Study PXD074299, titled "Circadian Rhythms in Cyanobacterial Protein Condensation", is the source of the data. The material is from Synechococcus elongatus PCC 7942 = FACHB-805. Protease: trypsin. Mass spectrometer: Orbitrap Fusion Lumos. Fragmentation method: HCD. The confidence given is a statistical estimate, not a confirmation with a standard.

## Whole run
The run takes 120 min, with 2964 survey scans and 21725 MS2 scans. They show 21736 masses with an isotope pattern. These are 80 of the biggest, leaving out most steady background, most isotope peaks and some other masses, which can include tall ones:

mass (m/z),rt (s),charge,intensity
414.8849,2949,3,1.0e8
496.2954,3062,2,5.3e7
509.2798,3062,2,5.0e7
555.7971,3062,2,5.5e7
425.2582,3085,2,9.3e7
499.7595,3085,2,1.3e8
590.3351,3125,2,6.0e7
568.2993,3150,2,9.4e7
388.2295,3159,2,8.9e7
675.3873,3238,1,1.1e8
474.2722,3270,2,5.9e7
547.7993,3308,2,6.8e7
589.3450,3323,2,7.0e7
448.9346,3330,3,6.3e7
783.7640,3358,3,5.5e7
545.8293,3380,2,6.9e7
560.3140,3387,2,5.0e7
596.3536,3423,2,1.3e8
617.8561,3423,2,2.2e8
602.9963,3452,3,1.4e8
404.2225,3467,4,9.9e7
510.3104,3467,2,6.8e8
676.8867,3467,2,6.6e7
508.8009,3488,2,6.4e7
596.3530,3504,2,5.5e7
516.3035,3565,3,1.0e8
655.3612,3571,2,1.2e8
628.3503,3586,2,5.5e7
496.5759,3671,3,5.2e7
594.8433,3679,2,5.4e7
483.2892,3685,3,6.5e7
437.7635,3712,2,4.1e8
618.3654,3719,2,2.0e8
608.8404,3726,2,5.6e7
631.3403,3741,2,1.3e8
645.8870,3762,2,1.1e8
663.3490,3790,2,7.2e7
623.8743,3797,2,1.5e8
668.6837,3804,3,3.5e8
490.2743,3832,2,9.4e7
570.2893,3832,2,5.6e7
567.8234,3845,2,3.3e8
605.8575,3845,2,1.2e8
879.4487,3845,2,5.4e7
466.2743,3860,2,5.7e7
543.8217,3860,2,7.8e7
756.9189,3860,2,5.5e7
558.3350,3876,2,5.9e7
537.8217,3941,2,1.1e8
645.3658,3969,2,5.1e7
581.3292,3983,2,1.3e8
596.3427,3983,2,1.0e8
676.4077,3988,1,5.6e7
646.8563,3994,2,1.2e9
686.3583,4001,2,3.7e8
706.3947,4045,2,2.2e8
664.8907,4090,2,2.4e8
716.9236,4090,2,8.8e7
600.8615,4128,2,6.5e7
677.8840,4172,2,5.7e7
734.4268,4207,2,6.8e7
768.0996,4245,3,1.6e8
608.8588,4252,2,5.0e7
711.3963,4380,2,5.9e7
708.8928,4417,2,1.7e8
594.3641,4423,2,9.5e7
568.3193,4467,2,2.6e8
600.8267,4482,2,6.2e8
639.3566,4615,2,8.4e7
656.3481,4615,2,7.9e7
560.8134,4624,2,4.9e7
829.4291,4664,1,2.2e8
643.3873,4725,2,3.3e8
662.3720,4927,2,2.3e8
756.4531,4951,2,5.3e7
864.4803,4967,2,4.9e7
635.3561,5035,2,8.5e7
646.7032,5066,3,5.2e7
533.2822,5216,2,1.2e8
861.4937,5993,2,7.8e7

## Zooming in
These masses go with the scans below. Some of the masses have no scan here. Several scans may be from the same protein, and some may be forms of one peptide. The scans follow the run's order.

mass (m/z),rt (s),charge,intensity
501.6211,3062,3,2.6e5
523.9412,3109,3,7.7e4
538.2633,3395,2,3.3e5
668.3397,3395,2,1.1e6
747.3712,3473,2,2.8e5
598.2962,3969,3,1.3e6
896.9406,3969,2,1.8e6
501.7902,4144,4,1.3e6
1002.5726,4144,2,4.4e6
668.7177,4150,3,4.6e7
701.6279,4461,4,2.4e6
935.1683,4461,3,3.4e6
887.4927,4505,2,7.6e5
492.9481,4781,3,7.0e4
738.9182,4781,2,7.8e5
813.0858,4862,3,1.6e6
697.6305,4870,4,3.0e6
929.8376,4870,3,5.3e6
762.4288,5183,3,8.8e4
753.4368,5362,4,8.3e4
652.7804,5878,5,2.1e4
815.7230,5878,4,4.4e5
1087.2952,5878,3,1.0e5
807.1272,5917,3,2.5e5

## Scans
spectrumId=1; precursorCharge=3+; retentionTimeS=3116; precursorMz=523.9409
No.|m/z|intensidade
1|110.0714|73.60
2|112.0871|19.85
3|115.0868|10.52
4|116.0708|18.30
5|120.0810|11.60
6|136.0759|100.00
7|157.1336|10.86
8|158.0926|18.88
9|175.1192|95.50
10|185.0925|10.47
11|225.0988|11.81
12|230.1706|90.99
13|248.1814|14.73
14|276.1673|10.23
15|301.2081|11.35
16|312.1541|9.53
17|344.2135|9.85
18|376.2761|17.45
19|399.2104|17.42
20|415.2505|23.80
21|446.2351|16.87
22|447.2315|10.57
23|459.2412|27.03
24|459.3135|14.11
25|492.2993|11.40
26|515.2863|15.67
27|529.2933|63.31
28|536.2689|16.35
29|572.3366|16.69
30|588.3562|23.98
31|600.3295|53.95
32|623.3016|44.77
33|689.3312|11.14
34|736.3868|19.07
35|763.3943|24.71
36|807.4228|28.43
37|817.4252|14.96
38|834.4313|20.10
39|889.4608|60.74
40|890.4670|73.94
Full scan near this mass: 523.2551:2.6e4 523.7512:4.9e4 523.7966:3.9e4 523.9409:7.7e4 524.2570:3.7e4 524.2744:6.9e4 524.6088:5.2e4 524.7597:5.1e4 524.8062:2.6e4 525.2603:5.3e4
Labelled peaks:
* 175.12 = y1 +R
* 399.21 = y3 +SH
* 536.27 = y4 +H
* 623.30 = y5 +S
* 312.15 = y5++
* 736.39 = y6 +I
* 807.42 = y7 +A
* 301.21 = b1 +[+229.1629]-A
* 415.25 = b2 +N
* 529.29 = b3 +N
* 600.33 = b4 +A
* 763.39 = b5 +Y
* 834.43 = b6 +A
* 158.09 = y1-NH3
* 572.34 = a4
* 225.10 = int SH
* 110.07 = H immonium
* 112.09 = R-NH3 immonium
* 136.08 = Y immonium
* 230.17 = cleaved tag
Suggested sequence: [+229.1629]-ANNAYAISHSHR
Probability: 99%
Close rivals: -
Source protein: Large ribosomal subunit protein bL28 (rpmB, Q31S95)

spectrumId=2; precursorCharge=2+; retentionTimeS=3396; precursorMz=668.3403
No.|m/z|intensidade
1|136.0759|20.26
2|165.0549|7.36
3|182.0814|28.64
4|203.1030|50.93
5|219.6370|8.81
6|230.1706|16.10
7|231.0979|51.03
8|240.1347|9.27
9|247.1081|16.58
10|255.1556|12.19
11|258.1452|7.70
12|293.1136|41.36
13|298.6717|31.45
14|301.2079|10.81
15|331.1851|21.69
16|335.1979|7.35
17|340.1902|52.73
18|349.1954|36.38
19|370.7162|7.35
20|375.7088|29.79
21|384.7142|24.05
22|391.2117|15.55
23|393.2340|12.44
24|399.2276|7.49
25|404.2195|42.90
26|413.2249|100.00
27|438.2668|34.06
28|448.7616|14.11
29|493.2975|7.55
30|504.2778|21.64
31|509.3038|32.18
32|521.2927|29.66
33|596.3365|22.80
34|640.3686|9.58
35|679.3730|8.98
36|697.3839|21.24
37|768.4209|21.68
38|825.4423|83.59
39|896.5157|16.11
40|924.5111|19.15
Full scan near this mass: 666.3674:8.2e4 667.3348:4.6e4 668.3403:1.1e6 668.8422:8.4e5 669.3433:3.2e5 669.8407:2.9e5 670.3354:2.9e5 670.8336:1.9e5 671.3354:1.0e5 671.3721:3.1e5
Labelled peaks:
* 182.08 = y1 +Y
* 301.21 = b1 +[+229.1629]-A
* 438.27 = b2 +H
* 509.30 = b3 +A
* 596.34 = b4 +S
* 697.38 = b5 +T
* 349.20 = b5++
* 768.42 = b6 +A
* 384.71 = b6++
* 825.44 = b7 +G
* 413.22 = b7++
* 924.51 = b8 +V
* 293.11 = y2-H2O
* 679.37 = b5-H2O
* 340.19 = b5-H2O++
* 375.71 = b6-H2O++
* 404.22 = b7-H2O++
* 504.28 = b9-H2O++
* 896.52 = a8
* 203.10 = int TE-CO
* 231.10 = int TE
* 240.13 = int GVT-H2O
* 258.15 = int GVT
* 136.08 = Y immonium
* 230.17 = cleaved tag
Suggested sequence: [+229.1629]-AHASTAGVTEY
Probability: 99%
Close rivals: -
Source protein: Phosphoglycerate kinase (pgk, Q31P73)

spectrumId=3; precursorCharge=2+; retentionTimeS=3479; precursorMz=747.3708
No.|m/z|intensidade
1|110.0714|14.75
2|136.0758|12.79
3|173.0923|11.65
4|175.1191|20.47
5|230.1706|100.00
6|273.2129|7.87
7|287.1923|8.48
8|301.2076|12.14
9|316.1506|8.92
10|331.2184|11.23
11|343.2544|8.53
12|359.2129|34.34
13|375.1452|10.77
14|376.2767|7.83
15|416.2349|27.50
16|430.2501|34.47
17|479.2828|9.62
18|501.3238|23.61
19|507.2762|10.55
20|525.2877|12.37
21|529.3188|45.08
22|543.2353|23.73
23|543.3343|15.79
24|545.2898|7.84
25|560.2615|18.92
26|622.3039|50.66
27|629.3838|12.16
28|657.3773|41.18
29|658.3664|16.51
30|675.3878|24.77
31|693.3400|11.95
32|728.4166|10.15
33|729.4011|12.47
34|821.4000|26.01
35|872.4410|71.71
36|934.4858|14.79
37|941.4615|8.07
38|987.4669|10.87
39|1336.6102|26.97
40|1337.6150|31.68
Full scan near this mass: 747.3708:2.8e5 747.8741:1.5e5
Labelled peaks:
* 175.12 = y1 +R
* 560.26 = y5
* 872.44 = y8 +AQL
* 987.47 = y9 +N[+0.9840]
* 287.19 = b1 +[+229.1629]-G
* 507.28 = b3 +GY
* 622.30 = b4 +N[+0.9840]
* 693.34 = b5 +A
* 821.40 = b6 +Q
* 934.49 = b7 +L
* 375.15 = y3-NH3
* 543.24 = y5-NH3
* 479.28 = a3
* 136.08 = Y immonium
* 230.17 = cleaved tag
Suggested sequence: [+229.1629]-GGYN[+0.9840]AQLPAGC[+57.0215]R
Probability: 99%
Close rivals: -
Source protein: Chromophore lyase CpcT/CpeT (cpcT, Q31Q65)

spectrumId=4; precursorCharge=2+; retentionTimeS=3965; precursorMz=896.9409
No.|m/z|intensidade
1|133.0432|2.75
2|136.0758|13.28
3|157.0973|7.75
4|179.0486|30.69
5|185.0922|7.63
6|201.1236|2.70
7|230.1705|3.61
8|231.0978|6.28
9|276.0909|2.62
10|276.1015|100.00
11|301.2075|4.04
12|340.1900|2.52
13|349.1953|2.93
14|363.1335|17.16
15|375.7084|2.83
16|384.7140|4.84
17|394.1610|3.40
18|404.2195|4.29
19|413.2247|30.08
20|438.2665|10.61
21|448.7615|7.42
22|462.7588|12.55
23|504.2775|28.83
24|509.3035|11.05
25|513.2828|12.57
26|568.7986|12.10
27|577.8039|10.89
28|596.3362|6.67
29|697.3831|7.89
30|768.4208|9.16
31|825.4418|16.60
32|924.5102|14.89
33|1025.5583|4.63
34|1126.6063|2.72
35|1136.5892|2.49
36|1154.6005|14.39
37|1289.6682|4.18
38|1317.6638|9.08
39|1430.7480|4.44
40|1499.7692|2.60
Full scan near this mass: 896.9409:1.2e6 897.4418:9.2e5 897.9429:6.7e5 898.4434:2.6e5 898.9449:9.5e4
Compared with scan 2, the neutral mass is about 457.20 Da heavier. Recurring here: scan 2's b2, b3, b4, b5, b6, b7, b7++ and b8. Moved by the same mass, divided by the ion's charge: that scan's b5++ to 577.80 (b10++ here).
Labelled peaks:
* 179.05 = y1 +C[+57.0215]
* 276.10 = y2 +P
* 363.13 = y3 +S
* 301.21 = b1 +[+229.1629]-A
* 438.27 = b2 +H
* 509.30 = b3 +A
* 596.34 = b4 +S
* 697.38 = b5 +T
* 768.42 = b6 +A
* 825.44 = b7 +G
* 413.22 = b7++
* 924.51 = b8 +V
* 462.76 = b8++
* 1025.56 = b9 +T
* 513.28 = b9++
* 1154.60 = b10 +E
* 577.80 = b10++
* 1317.66 = b11 +Y
* 1430.75 = b12 +L
* 404.22 = b7-H2O++
* 504.28 = b9-H2O++
* 1136.59 = b10-H2O
* 568.80 = b10-H2O++
* 1499.77 = b13-H2O
* 1126.61 = a10
* 1289.67 = a11
* 157.10 = int GV
* 185.09 = int SP
* 201.12 = int VT
* 231.10 = int TE
* 394.16 = int TEY
* 133.04 = C(cam) immonium
* 136.08 = Y immonium
* 230.17 = cleaved tag
Suggested sequence: [+229.1629]-AHASTAGVTEYLSPC[+57.0215]
Probability: 99%
Close rivals: -
Source protein: Phosphoglycerate kinase (pgk, Q31P73)

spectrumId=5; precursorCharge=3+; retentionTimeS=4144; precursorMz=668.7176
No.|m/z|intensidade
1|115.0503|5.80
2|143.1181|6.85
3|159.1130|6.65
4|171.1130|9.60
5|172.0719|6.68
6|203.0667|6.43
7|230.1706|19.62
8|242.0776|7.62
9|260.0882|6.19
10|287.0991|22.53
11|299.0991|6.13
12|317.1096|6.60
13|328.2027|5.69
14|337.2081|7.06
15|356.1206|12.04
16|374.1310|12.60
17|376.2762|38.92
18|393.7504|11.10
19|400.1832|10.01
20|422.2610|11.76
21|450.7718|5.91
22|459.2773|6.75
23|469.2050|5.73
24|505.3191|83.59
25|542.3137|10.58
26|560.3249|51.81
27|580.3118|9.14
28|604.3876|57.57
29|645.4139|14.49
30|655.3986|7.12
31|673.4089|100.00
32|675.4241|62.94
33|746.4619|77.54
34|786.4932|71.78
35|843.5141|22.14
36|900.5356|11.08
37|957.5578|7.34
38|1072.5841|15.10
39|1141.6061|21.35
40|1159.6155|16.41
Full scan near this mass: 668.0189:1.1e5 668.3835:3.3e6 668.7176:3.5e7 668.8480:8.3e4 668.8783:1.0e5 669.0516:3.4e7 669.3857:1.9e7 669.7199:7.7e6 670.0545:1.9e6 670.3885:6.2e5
Labelled peaks:
* 376.28 = y1 +K[+229.1629]
* 505.32 = y2 +E
* 604.39 = y3 +V
* 675.42 = y4 +A
* 746.46 = y5 +A
* 459.28 = b3 +[+229.1629]-GAT
* 560.32 = b4 +T
* 673.41 = b5 +I
* 786.49 = b6 +I
* 843.51 = b7 +G
* 900.54 = b8 +G
* 957.56 = b9 +G
* 1072.58 = b10 +D
* 1159.62 = b11 +S
* 542.31 = b4-H2O
* 655.40 = b5-H2O
* 1141.61 = b11-H2O
* 645.41 = a5
* 115.05 = int GG
* 143.12 = int IG-CO
* 171.11 = int IG
* 172.07 = int GGG
* 203.07 = int DS
* 242.08 = int GDS-H2O
* 260.09 = int GDS
* 287.10 = int GGGD
* 317.11 = int GGDS
* 230.17 = cleaved tag
Suggested sequence: [+229.1629]-GATTIIGGGDSVAAVEK[+229.1629]
Probability: 99%
Close rivals: -
Source protein: Phosphoglycerate kinase (pgk, Q31P73)

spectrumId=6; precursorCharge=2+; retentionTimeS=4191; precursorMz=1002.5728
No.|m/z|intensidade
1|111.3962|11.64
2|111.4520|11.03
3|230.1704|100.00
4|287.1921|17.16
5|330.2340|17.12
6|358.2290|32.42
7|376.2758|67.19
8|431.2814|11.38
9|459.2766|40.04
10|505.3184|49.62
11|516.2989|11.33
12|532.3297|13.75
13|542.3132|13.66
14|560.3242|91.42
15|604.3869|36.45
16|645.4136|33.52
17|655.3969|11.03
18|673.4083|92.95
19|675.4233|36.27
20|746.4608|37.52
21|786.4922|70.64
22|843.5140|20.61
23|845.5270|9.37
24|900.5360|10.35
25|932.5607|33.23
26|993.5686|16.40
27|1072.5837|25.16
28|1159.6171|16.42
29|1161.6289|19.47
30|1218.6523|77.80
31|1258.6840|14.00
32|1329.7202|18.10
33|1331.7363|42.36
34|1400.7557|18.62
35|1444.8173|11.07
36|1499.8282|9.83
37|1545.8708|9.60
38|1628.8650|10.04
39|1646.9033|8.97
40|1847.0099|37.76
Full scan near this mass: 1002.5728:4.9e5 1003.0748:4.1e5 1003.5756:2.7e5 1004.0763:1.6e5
The same neutral mass as scan 5, at another charge. Recurring here: scan 5's b8, b10, b11, y1, y2, y3, y4 and y5.
Labelled peaks:
* 376.28 = y1 +K[+229.1629]
* 505.32 = y2 +E
* 604.39 = y3 +V
* 675.42 = y4 +A
* 746.46 = y5 +A
* 845.53 = y6 +V
* 932.56 = y7 +S
* 1161.63 = y10 +GGD
* 1218.65 = y11 +G
* 1331.74 = y12 +I
* 1444.82 = y13 +I
* 1545.87 = y14 +T
* 1646.90 = y15 +T
* 287.19 = b1 +[+229.1629]-G
* 358.23 = b2 +A
* 459.28 = b3 +T
* 560.32 = b4 +T
* 673.41 = b5 +I
* 786.49 = b6 +I
* 843.51 = b7 +G
* 900.54 = b8 +G
* 1072.58 = b10 +GD
* 1159.62 = b11 +S
* 1258.68 = b12 +V
* 1329.72 = b13 +A
* 1400.76 = b14 +A
* 1499.83 = b15 +V
* 1628.87 = b16 +E
* 542.31 = b4-H2O
* 655.40 = b5-H2O
* 330.23 = a2
* 431.28 = a3
* 532.33 = a4
* 645.41 = a5
* 993.57 = p-H2O++
* 230.17 = cleaved tag
Suggested sequence: [+229.1629]-GATTIIGGGDSVAAVEK[+229.1629]
Probability: 99%
Close rivals: -
Source protein: Phosphoglycerate kinase (pgk, Q31P73)

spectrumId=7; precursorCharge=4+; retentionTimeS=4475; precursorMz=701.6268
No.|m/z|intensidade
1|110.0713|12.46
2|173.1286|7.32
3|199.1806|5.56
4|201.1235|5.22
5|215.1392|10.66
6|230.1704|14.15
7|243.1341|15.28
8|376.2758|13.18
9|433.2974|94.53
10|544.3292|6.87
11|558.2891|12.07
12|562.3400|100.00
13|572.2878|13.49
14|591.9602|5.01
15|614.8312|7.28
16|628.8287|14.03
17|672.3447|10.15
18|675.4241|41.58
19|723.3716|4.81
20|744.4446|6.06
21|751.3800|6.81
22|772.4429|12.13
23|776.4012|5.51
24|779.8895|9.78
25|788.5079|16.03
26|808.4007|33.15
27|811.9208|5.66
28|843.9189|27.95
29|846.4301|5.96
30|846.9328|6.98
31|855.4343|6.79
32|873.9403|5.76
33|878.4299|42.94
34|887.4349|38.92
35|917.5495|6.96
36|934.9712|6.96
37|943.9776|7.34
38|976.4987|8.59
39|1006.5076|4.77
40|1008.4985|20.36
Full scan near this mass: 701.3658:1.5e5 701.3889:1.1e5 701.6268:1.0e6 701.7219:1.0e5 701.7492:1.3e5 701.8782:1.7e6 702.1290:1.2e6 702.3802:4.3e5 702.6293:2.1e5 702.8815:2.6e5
Labelled peaks:
* 376.28 = y1 +K[+229.1629]
* 433.30 = y2 +G
* 562.34 = y3 +E
* 675.42 = y4 +L
* 788.51 = y5 +L
* 917.55 = y6 +E
* 772.44 = b6
* 1006.51 = b8 +M[+15.9949]S
* 572.29 = b9++ +H
* 628.83 = b10++ +I
* 672.34 = b11++ +S
* 751.38 = b13++ +TG
* 779.89 = b14++ +G
* 808.40 = b15++ +G
* 843.92 = b16++ +A
* 887.43 = b17++ +S
* 943.98 = b18++ +L
* 1008.50 = b19++ +E
* 544.33 = y3-H2O
* 878.43 = b17-H2O++
* 934.97 = b18-H2O++
* 744.44 = a6
* 173.13 = int IS-CO
* 201.12 = int IS
* 215.14 = int LE-CO
* 243.13 = int LE
* 110.07 = H immonium
* 230.17 = cleaved tag
Suggested sequence: [+229.1629]-VGVASEM[+15.9949]SHISTGGGASLELLEGK[+229.1629]
Probability: 99%
Close rivals: -
Source protein: Phosphoglycerate kinase (pgk, Q31P73)

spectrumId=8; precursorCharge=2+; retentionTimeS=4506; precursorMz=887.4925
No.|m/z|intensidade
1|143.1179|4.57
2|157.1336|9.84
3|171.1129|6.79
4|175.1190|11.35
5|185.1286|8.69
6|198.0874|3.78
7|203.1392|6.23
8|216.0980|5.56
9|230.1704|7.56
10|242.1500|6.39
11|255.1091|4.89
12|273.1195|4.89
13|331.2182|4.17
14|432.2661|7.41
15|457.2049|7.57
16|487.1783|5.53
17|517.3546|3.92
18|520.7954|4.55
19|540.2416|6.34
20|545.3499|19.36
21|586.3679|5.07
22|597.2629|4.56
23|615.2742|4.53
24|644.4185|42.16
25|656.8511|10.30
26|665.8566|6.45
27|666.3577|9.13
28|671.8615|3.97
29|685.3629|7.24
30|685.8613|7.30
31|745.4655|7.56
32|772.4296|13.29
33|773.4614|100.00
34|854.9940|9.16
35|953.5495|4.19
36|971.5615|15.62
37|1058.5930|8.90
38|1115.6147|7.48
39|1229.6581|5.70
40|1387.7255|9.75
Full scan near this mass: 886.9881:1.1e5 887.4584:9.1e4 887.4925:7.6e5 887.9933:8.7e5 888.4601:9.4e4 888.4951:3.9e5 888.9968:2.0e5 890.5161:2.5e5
Labelled peaks:
* 203.14 = y2 +LA
* 331.22 = b1 +[+229.1629]-T
* 432.27 = b2 +T
* 545.35 = b3 +L
* 644.42 = b4 +V
* 773.46 = b5 +E
* 971.56 = b7 +PT
* 1058.59 = b8 +S
* 1115.61 = b9 +G
* 1229.66 = b10 +N
* 1387.73 = b12 +TG
* 185.13 = y2-H2O
* 953.55 = b7-H2O
* 517.35 = a3
* 745.47 = a5
* 143.12 = int GI-CO
* 171.11 = int GI
* 198.09 = int NT-H2O
* 216.10 = int NT
* 242.15 = int GIA
* 255.11 = int GNT-H2O
* 273.12 = int GNT
* 457.20 = int PTSGN
* 230.17 = cleaved tag
Suggested sequence: [+229.1629]-TTLVEPTSGNTGIALA
Probability: 99%
Close rivals: -
Source protein: Cysteine synthase (Synpcc7942_1466, Q31N73)

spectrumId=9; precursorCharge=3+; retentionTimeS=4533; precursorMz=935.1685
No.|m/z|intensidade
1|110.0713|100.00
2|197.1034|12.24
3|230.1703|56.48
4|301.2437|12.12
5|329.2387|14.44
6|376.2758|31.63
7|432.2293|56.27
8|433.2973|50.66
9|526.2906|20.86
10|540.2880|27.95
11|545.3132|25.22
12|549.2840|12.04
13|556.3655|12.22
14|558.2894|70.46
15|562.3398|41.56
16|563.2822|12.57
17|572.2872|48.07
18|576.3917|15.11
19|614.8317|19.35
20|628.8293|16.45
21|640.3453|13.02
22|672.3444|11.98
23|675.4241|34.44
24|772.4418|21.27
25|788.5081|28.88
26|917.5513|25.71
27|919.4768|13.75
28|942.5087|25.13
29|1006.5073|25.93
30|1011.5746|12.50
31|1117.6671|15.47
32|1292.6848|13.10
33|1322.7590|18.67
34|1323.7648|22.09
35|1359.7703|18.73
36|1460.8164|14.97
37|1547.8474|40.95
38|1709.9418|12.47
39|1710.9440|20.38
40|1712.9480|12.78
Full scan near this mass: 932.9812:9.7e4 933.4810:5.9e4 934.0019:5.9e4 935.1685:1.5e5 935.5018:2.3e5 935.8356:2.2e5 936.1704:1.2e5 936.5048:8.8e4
The same neutral mass as scan 7, at another charge. Shared peaks include scan 7's b10++, b11++, y1, y2, y3, y4, y5 and y6.
Labelled peaks:
* 376.28 = y1 +K[+229.1629]
* 433.30 = y2 +G
* 562.34 = y3 +E
* 675.42 = y4 +L
* 788.51 = y5 +L
* 917.55 = y6 +E
* 1117.67 = y8 +SL
* 1359.77 = y12
* 1460.82 = y13 +T
* 1547.85 = y14 +S
* 329.24 = b1 +[+229.1629]-V
* 556.37 = b4 +GVA
* 772.44 = b6 +SE
* 919.48 = b7 +M[+15.9949]
* 1006.51 = b8 +S
* 572.29 = b9++ +H
* 628.83 = b10++ +I
* 672.34 = b11++ +S
* 545.31 = y3-NH3
* 942.51 = b8-CH4SO
* 563.28 = b9-H2O++
* 301.24 = a1
* 110.07 = H immonium
* 230.17 = cleaved tag
Suggested sequence: [+229.1629]-VGVASEM[+15.9949]SHISTGGGASLELLEGK[+229.1629]
Probability: 99%
Close rivals: -
Source protein: Phosphoglycerate kinase (pgk, Q31P73)

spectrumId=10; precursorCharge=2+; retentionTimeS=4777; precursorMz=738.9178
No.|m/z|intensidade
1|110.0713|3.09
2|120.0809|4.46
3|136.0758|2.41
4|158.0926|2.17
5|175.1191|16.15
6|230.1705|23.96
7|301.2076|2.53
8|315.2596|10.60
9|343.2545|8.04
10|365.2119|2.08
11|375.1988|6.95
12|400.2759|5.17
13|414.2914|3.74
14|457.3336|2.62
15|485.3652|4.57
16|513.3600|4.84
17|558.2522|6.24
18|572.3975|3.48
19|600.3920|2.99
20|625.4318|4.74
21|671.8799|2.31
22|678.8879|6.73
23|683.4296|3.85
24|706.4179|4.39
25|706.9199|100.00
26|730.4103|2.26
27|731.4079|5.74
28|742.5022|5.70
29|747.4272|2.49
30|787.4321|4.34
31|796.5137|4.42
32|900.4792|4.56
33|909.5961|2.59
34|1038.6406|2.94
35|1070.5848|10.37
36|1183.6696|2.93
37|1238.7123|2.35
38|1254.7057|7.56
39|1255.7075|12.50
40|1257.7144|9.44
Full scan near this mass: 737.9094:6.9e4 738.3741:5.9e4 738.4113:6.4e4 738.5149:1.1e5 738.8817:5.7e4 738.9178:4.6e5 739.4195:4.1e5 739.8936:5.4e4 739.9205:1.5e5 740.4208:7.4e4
Labelled peaks:
* 175.12 = y1 +R
* 375.20 = y3 +AE
* 730.41 = y6 +ILE
* 343.25 = b1 +[+229.1629]-I
* 400.28 = b2 +G
* 513.36 = b3 +I
* 600.39 = b4 +S
* 747.43 = b5 +M[+15.9949]
* 158.09 = y1-NH3
* 900.48 = y8-CH4SO
* 1070.58 = y10-CH4SO
* 683.43 = b5-CH4SO
* 796.51 = b6-CH4SO
* 909.60 = b7-CH4SO
* 1038.64 = b8-CH4SO
* 1238.71 = b10-CH4SO
* 315.26 = a1
* 485.37 = a3
* 572.40 = a4
* 706.92 = p-CH4SO++
* 230.17 = cleaved tag
Suggested sequence: [+229.1629]-IGISM[+15.9949]ILEAER
Probability: 99%
Close rivals: -
Source protein: Cysteine synthase (Synpcc7942_1466, Q31N73)

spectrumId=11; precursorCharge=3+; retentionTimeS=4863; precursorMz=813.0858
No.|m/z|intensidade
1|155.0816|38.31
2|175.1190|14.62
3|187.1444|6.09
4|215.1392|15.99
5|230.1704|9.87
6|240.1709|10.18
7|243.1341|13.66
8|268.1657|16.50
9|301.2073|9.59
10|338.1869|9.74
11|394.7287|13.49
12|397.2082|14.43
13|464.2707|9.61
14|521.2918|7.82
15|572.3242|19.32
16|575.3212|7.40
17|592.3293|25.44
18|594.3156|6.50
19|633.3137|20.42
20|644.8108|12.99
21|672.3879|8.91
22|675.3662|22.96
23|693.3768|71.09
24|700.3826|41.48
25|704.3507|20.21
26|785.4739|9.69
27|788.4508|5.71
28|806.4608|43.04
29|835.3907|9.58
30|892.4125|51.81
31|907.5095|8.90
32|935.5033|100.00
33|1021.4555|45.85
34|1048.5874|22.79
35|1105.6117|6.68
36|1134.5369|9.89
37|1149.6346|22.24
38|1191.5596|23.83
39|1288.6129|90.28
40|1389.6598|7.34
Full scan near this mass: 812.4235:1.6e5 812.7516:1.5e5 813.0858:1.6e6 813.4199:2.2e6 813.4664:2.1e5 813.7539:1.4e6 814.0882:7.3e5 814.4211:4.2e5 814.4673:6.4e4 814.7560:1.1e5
Labelled peaks:
* 175.12 = y1 +R
* 633.31 = y5
* 704.35 = y6 +A
* 835.39 = y7 +M
* 892.41 = y8 +G
* 1021.46 = y9 +E
* 1134.54 = y10 +I
* 1191.56 = y11 +G
* 1288.61 = y12 +P
* 644.81 = y12++
* 1389.66 = y13 +T
* 301.21 = b1 +[+229.1629]-A
* 464.27 = b2 +Y
* 521.29 = b3 +G
* 592.33 = b4 +A
* 693.38 = b5 +T
* 806.46 = b6 +L
* 935.50 = b7 +E
* 1048.59 = b8 +L
* 1149.63 = b9 +T
* 675.37 = b5-H2O
* 788.45 = b6-H2O
* 907.51 = a7
* 155.08 = int PG
* 187.14 = int TL-CO
* 215.14 = int TL
* 243.13 = int LE
* 268.17 = int PGI
* 397.21 = int PGIE
* 230.17 = cleaved tag
Suggested sequence: [+229.1629]-AYGATLELTPGIEGMAGC[+57.0215]IQR
Probability: 99%
Close rivals: -
Source protein: Cysteine synthase (Synpcc7942_1466, Q31N73)

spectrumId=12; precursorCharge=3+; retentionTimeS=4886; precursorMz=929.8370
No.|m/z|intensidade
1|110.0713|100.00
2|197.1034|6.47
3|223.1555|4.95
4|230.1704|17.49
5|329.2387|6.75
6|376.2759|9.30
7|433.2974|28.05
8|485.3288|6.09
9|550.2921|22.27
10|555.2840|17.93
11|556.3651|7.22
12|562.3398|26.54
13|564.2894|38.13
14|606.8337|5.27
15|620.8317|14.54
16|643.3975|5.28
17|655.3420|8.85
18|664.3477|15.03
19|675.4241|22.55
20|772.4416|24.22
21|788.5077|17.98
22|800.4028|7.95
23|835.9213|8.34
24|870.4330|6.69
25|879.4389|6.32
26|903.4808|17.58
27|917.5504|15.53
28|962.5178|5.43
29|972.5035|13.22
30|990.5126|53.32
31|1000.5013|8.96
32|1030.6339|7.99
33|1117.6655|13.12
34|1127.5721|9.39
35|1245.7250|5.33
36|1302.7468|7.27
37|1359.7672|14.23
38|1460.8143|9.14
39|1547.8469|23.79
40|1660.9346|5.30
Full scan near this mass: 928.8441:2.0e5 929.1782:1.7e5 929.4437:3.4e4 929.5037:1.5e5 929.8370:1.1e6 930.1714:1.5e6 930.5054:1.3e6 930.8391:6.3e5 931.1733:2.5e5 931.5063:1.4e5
Against scan 7, this peptide measures about 15.99 Da lighter. Recurring here: that scan's b6, y1, y2, y3, y4, y5 and y6. Moved by the same mass, divided by the ion's charge: scan 7's b8 to 990.51, b9++ to 564.29, b10++ to 620.83, b11++ to 664.35, b15++ to 800.40.
Labelled peaks:
* 376.28 = y1 +K[+229.1629]
* 433.30 = y2 +G
* 562.34 = y3 +E
* 675.42 = y4 +L
* 788.51 = y5 +L
* 917.55 = y6 +E
* 1030.63 = y7 +L
* 1117.67 = y8 +S
* 1245.73 = y10 +GA
* 1302.75 = y11 +G
* 1359.77 = y12 +G
* 1460.81 = y13 +T
* 1547.85 = y14 +S
* 1660.93 = y15 +I
* 329.24 = b1 +[+229.1629]-V
* 485.33 = b3 +GV
* 556.37 = b4 +A
* 643.40 = b5 +S
* 772.44 = b6 +E
* 903.48 = b7 +M
* 990.51 = b8 +S
* 1127.57 = b9 +H
* 564.29 = b9++
* 620.83 = b10++ +I
* 664.35 = b11++ +S
* 800.40 = b15++
* 835.92 = b16++ +A
* 879.44 = b17++ +S
* 1000.50 = b19++ +LE
* 972.50 = b8-H2O
* 555.28 = b9-H2O++
* 655.34 = b11-H2O++
* 870.43 = b17-H2O++
* 962.52 = a8
* 110.07 = H immonium
* 230.17 = cleaved tag
Suggested sequence: [+229.1629]-VGVASEMSHISTGGGASLELLEGK[+229.1629]
Probability: 99%
Close rivals: -
Source protein: Phosphoglycerate kinase (pgk, Q31P73)

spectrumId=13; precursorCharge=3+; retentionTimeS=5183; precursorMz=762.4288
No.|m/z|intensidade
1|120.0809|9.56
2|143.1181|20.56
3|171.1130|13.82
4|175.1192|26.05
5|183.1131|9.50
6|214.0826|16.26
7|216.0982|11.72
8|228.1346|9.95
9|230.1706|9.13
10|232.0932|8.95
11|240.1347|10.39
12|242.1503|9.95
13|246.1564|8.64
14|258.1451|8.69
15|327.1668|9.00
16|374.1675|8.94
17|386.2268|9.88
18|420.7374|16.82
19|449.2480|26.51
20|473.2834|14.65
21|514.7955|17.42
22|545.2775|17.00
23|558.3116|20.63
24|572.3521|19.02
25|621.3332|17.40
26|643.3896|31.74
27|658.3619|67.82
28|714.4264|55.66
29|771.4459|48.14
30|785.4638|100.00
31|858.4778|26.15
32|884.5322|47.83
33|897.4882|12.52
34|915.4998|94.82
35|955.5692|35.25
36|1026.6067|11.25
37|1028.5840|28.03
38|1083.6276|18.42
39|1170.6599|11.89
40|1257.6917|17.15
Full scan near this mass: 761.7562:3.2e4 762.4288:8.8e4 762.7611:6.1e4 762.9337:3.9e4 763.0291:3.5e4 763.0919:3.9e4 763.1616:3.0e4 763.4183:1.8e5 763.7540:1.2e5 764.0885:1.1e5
Labelled peaks:
* 175.12 = y1 +R
* 246.16 = y2 +A
* 473.28 = y4 +QV
* 572.35 = y5 +V
* 643.39 = y6 +A
* 714.43 = y7 +A
* 785.46 = y8 +A
* 884.53 = y9 +V
* 955.57 = y10 +A
* 1026.61 = y11 +A
* 1083.63 = y12 +G
* 1170.66 = y13 +S
* 1257.69 = y14 +S
* 545.28 = b3 +[+229.1629]-EEG
* 658.36 = b4 +L
* 771.45 = b5 +L
* 858.48 = b6 +S
* 915.50 = b7 +G
* 1028.58 = b8 +I
* 897.49 = b7-H2O
* 143.12 = int GL-CO
* 171.11 = int GL
* 214.08 = int SSG-H2O
* 216.10 = int SGA
* 228.13 = int VQ
* 232.09 = int SSG
* 240.13 = int LSG-H2O
* 242.15 = int AAV
* 258.15 = int LSG
* 230.17 = cleaved tag
Suggested sequence: [+229.1629]-EEGLLSGISSGAAVAAAVQVAR
Probability: 99%
Close rivals: -
Source protein: Cysteine synthase (Synpcc7942_1466, Q31N73)

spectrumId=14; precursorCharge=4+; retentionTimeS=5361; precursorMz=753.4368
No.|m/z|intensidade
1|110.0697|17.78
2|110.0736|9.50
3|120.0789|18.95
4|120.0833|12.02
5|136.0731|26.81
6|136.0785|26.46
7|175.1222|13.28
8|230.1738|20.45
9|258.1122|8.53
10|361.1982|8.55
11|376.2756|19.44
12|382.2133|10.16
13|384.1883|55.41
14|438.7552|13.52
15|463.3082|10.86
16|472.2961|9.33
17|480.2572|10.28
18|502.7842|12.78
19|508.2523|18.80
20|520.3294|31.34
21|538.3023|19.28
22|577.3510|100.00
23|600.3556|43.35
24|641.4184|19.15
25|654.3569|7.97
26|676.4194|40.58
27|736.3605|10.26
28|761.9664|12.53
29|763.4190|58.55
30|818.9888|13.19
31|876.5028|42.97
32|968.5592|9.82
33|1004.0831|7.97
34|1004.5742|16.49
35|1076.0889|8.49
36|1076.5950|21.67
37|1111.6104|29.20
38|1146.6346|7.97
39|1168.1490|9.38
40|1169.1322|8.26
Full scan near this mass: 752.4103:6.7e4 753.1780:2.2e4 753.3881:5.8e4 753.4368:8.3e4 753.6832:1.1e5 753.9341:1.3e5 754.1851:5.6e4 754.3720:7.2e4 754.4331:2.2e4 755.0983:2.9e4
Labelled peaks:
* 376.28 = y1 +K[+229.1629]
* 463.31 = y2 +S
* 520.33 = y3 +G
* 577.35 = y4 +G
* 676.42 = y5 +V
* 761.97 = y13++
* 818.99 = y14++ +N
* 968.56 = y17++ +AID
* 1004.08 = y18++ +A
* 472.30 = b2 +[+229.1629]-EL
* 600.36 = b3 +Q
* 763.42 = b4 +Y
* 876.50 = b5 +L
* 1146.63 = b8 +QAA
* 1076.09 = b17++
* 1111.61 = b18++ +A
* 1168.15 = b19++ +I
* 382.21 = int PQR
* 230.17 = cleaved tag
* 1004.57 = y18++ M+1
Suggested sequence: [+229.1629]-ELQYLQAAIDNPQRPLAAIVGGSK[+229.1629]
Probability: 90%
Close rivals: -
Source protein: Phosphoglycerate kinase (pgk, Q31P73)

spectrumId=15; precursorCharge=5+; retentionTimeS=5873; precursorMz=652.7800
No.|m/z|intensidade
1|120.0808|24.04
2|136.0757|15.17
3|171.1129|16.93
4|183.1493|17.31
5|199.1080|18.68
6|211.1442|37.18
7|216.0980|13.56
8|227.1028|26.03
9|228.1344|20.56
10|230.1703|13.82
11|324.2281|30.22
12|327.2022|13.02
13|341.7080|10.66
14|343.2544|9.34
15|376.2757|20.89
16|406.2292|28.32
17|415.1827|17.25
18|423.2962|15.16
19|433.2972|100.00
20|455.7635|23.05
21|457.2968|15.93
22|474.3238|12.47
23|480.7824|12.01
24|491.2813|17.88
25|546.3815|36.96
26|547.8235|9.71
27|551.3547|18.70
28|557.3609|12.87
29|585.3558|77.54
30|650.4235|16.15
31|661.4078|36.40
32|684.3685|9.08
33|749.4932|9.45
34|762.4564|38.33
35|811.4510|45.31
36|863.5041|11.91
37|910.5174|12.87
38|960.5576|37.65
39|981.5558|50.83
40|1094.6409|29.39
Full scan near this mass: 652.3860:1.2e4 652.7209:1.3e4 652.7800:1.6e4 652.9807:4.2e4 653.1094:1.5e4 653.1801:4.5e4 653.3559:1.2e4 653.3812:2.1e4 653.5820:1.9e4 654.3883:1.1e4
Labelled peaks:
* 376.28 = y1 +K[+229.1629]
* 433.30 = y2 +G
* 546.38 = y3 +L
* 661.41 = y4 +D
* 762.46 = y5 +T
* 863.50 = y6 +T
* 960.56 = y7 +P
* 480.78 = y7++
* 343.25 = b1 +[+229.1629]-L
* 457.30 = b2 +N
* 585.36 = b3 +Q
* 811.45 = b5 +PE
* 910.52 = b6 +V
* 981.56 = b7 +A
* 1094.64 = b8 +I
* 557.36 = a3
* 171.11 = int VA
* 183.15 = int IP-CO
* 199.11 = int PT
* 211.14 = int IP
* 216.10 = int QS
* 227.10 = int PE
* 228.13 = int VQ
* 324.23 = int IPL
* 327.20 = int VQV
* 415.18 = int PTTD
* 423.30 = int PLLV
* 551.35 = int PLLVQ
* 650.42 = int PLLVQV
* 230.17 = cleaved tag
Suggested sequence: [+229.1629]-LNQPEVAIPLLVQVVQSQNPTTDLGK[+229.1629]
Probability: 99%
Close rivals: -
Source protein: Uncharacterized protein SEE0036 (SEE0036, Q8KPQ8)

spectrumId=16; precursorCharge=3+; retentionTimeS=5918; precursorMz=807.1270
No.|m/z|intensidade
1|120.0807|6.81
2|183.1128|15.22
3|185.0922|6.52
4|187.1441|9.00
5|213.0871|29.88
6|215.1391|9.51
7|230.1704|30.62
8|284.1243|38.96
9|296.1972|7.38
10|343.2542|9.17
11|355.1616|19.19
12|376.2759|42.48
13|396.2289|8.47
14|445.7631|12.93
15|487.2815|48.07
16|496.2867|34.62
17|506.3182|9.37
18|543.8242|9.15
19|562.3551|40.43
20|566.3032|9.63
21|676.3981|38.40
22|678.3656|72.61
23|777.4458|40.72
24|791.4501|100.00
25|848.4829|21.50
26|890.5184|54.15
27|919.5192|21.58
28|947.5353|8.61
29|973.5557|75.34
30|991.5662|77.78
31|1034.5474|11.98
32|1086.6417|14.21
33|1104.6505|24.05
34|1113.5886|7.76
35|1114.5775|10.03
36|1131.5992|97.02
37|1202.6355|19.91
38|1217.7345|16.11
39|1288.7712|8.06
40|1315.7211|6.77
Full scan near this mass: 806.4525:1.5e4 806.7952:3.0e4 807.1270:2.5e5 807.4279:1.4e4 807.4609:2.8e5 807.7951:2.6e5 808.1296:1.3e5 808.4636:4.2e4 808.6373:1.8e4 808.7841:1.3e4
Labelled peaks:
* 376.28 = y1 +K[+229.1629]
* 562.36 = y2 +W
* 676.40 = y3 +N
* 777.45 = y4 +T
* 848.48 = y5 +A
* 919.52 = y6 +A
* 1034.55 = y7 +D
* 1131.60 = y8 +P
* 566.30 = y8++
* 1202.64 = y9 +A
* 1315.72 = y10 +L
* 343.25 = b1 +[+229.1629]-L
* 506.32 = b2 +Y
* 678.37 = b4 +GD
* 791.45 = b5 +L
* 890.52 = b6 +V
* 991.57 = b7 +T
* 1104.65 = b8 +I
* 1217.73 = b9 +L
* 1288.77 = b10 +A
* 1113.59 = y8-H2O
* 1114.58 = y8-NH3
* 973.56 = b7-H2O
* 1086.64 = b8-H2O
* 185.09 = int PD-CO
* 187.14 = int TI-CO
* 213.09 = int PD
* 215.14 = int TI
* 284.12 = int APD
* 355.16 = int APDA
* 230.17 = cleaved tag
Suggested sequence: [+229.1629]-LYGDLVTILAPDAATNWK[+229.1629]
Probability: 99%
Close rivals: -
Source protein: Zinc-binding oxidoreductase (Synpcc7942_0216, Q31RS1)

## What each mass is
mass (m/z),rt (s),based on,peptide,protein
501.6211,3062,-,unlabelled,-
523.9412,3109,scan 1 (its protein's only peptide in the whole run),[+229.1629]-ANNAYAISHSHR,rpmB (rests on one peptide)
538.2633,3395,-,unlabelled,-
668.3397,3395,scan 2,[+229.1629]-AHASTAGVTEY,pgk
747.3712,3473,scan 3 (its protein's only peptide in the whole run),[+229.1629]-GGYN[+0.9840]AQLPAGC[+57.0215]R,cpcT (rests on one peptide)
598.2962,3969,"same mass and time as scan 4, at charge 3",[+229.1629]-AHASTAGVTEYLSPC[+57.0215],pgk
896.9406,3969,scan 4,[+229.1629]-AHASTAGVTEYLSPC[+57.0215],pgk
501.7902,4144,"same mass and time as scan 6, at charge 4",[+229.1629]-GATTIIGGGDSVAAVEK[+229.1629],pgk
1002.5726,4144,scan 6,[+229.1629]-GATTIIGGGDSVAAVEK[+229.1629],pgk
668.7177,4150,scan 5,[+229.1629]-GATTIIGGGDSVAAVEK[+229.1629],pgk
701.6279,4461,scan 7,[+229.1629]-VGVASEM[+15.9949]SHISTGGGASLELLEGK[+229.1629],pgk
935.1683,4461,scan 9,[+229.1629]-VGVASEM[+15.9949]SHISTGGGASLELLEGK[+229.1629],pgk
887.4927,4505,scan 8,[+229.1629]-TTLVEPTSGNTGIALA,Cysteine synthase (Q31N73)
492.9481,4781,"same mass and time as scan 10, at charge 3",[+229.1629]-IGISM[+15.9949]ILEAER,Cysteine synthase (Q31N73)
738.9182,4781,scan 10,[+229.1629]-IGISM[+15.9949]ILEAER,Cysteine synthase (Q31N73)
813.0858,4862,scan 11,[+229.1629]-AYGATLELTPGIEGMAGC[+57.0215]IQR,Cysteine synthase (Q31N73)
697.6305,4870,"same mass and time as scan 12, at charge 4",[+229.1629]-VGVASEMSHISTGGGASLELLEGK[+229.1629],pgk
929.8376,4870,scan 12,[+229.1629]-VGVASEMSHISTGGGASLELLEGK[+229.1629],pgk
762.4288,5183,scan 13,[+229.1629]-EEGLLSGISSGAAVAAAVQVAR,Cysteine synthase (Q31N73)
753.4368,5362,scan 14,[+229.1629]-ELQYLQAAIDNPQRPLAAIVGGSK[+229.1629],pgk
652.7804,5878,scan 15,[+229.1629]-LNQPEVAIPLLVQVVQSQNPTTDLGK[+229.1629],Uncharacterized protein SEE0036 (Q8KPQ8)
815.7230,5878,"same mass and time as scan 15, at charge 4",[+229.1629]-LNQPEVAIPLLVQVVQSQNPTTDLGK[+229.1629],Uncharacterized protein SEE0036 (Q8KPQ8)
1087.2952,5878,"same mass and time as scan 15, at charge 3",[+229.1629]-LNQPEVAIPLLVQVVQSQNPTTDLGK[+229.1629],Uncharacterized protein SEE0036 (Q8KPQ8)
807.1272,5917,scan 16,[+229.1629]-LYGDLVTILAPDAATNWK[+229.1629],Zinc-binding oxidoreductase (Q31RS1)

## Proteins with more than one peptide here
- Scans 2, 4, 5, 6, 7, 9, 12 and 14: 5 peptides of Phosphoglycerate kinase (pgk, Q31P73). These scans cover residues 156-170, 179-202 and 350-390 of its 402 residues.
- Scans 8, 10, 11 and 13: 4 peptides of Cysteine synthase (Synpcc7942_1466, Q31N73). These scans cover residues 63-73, 82-97, 125-145 and 275-296 of its 334 residues.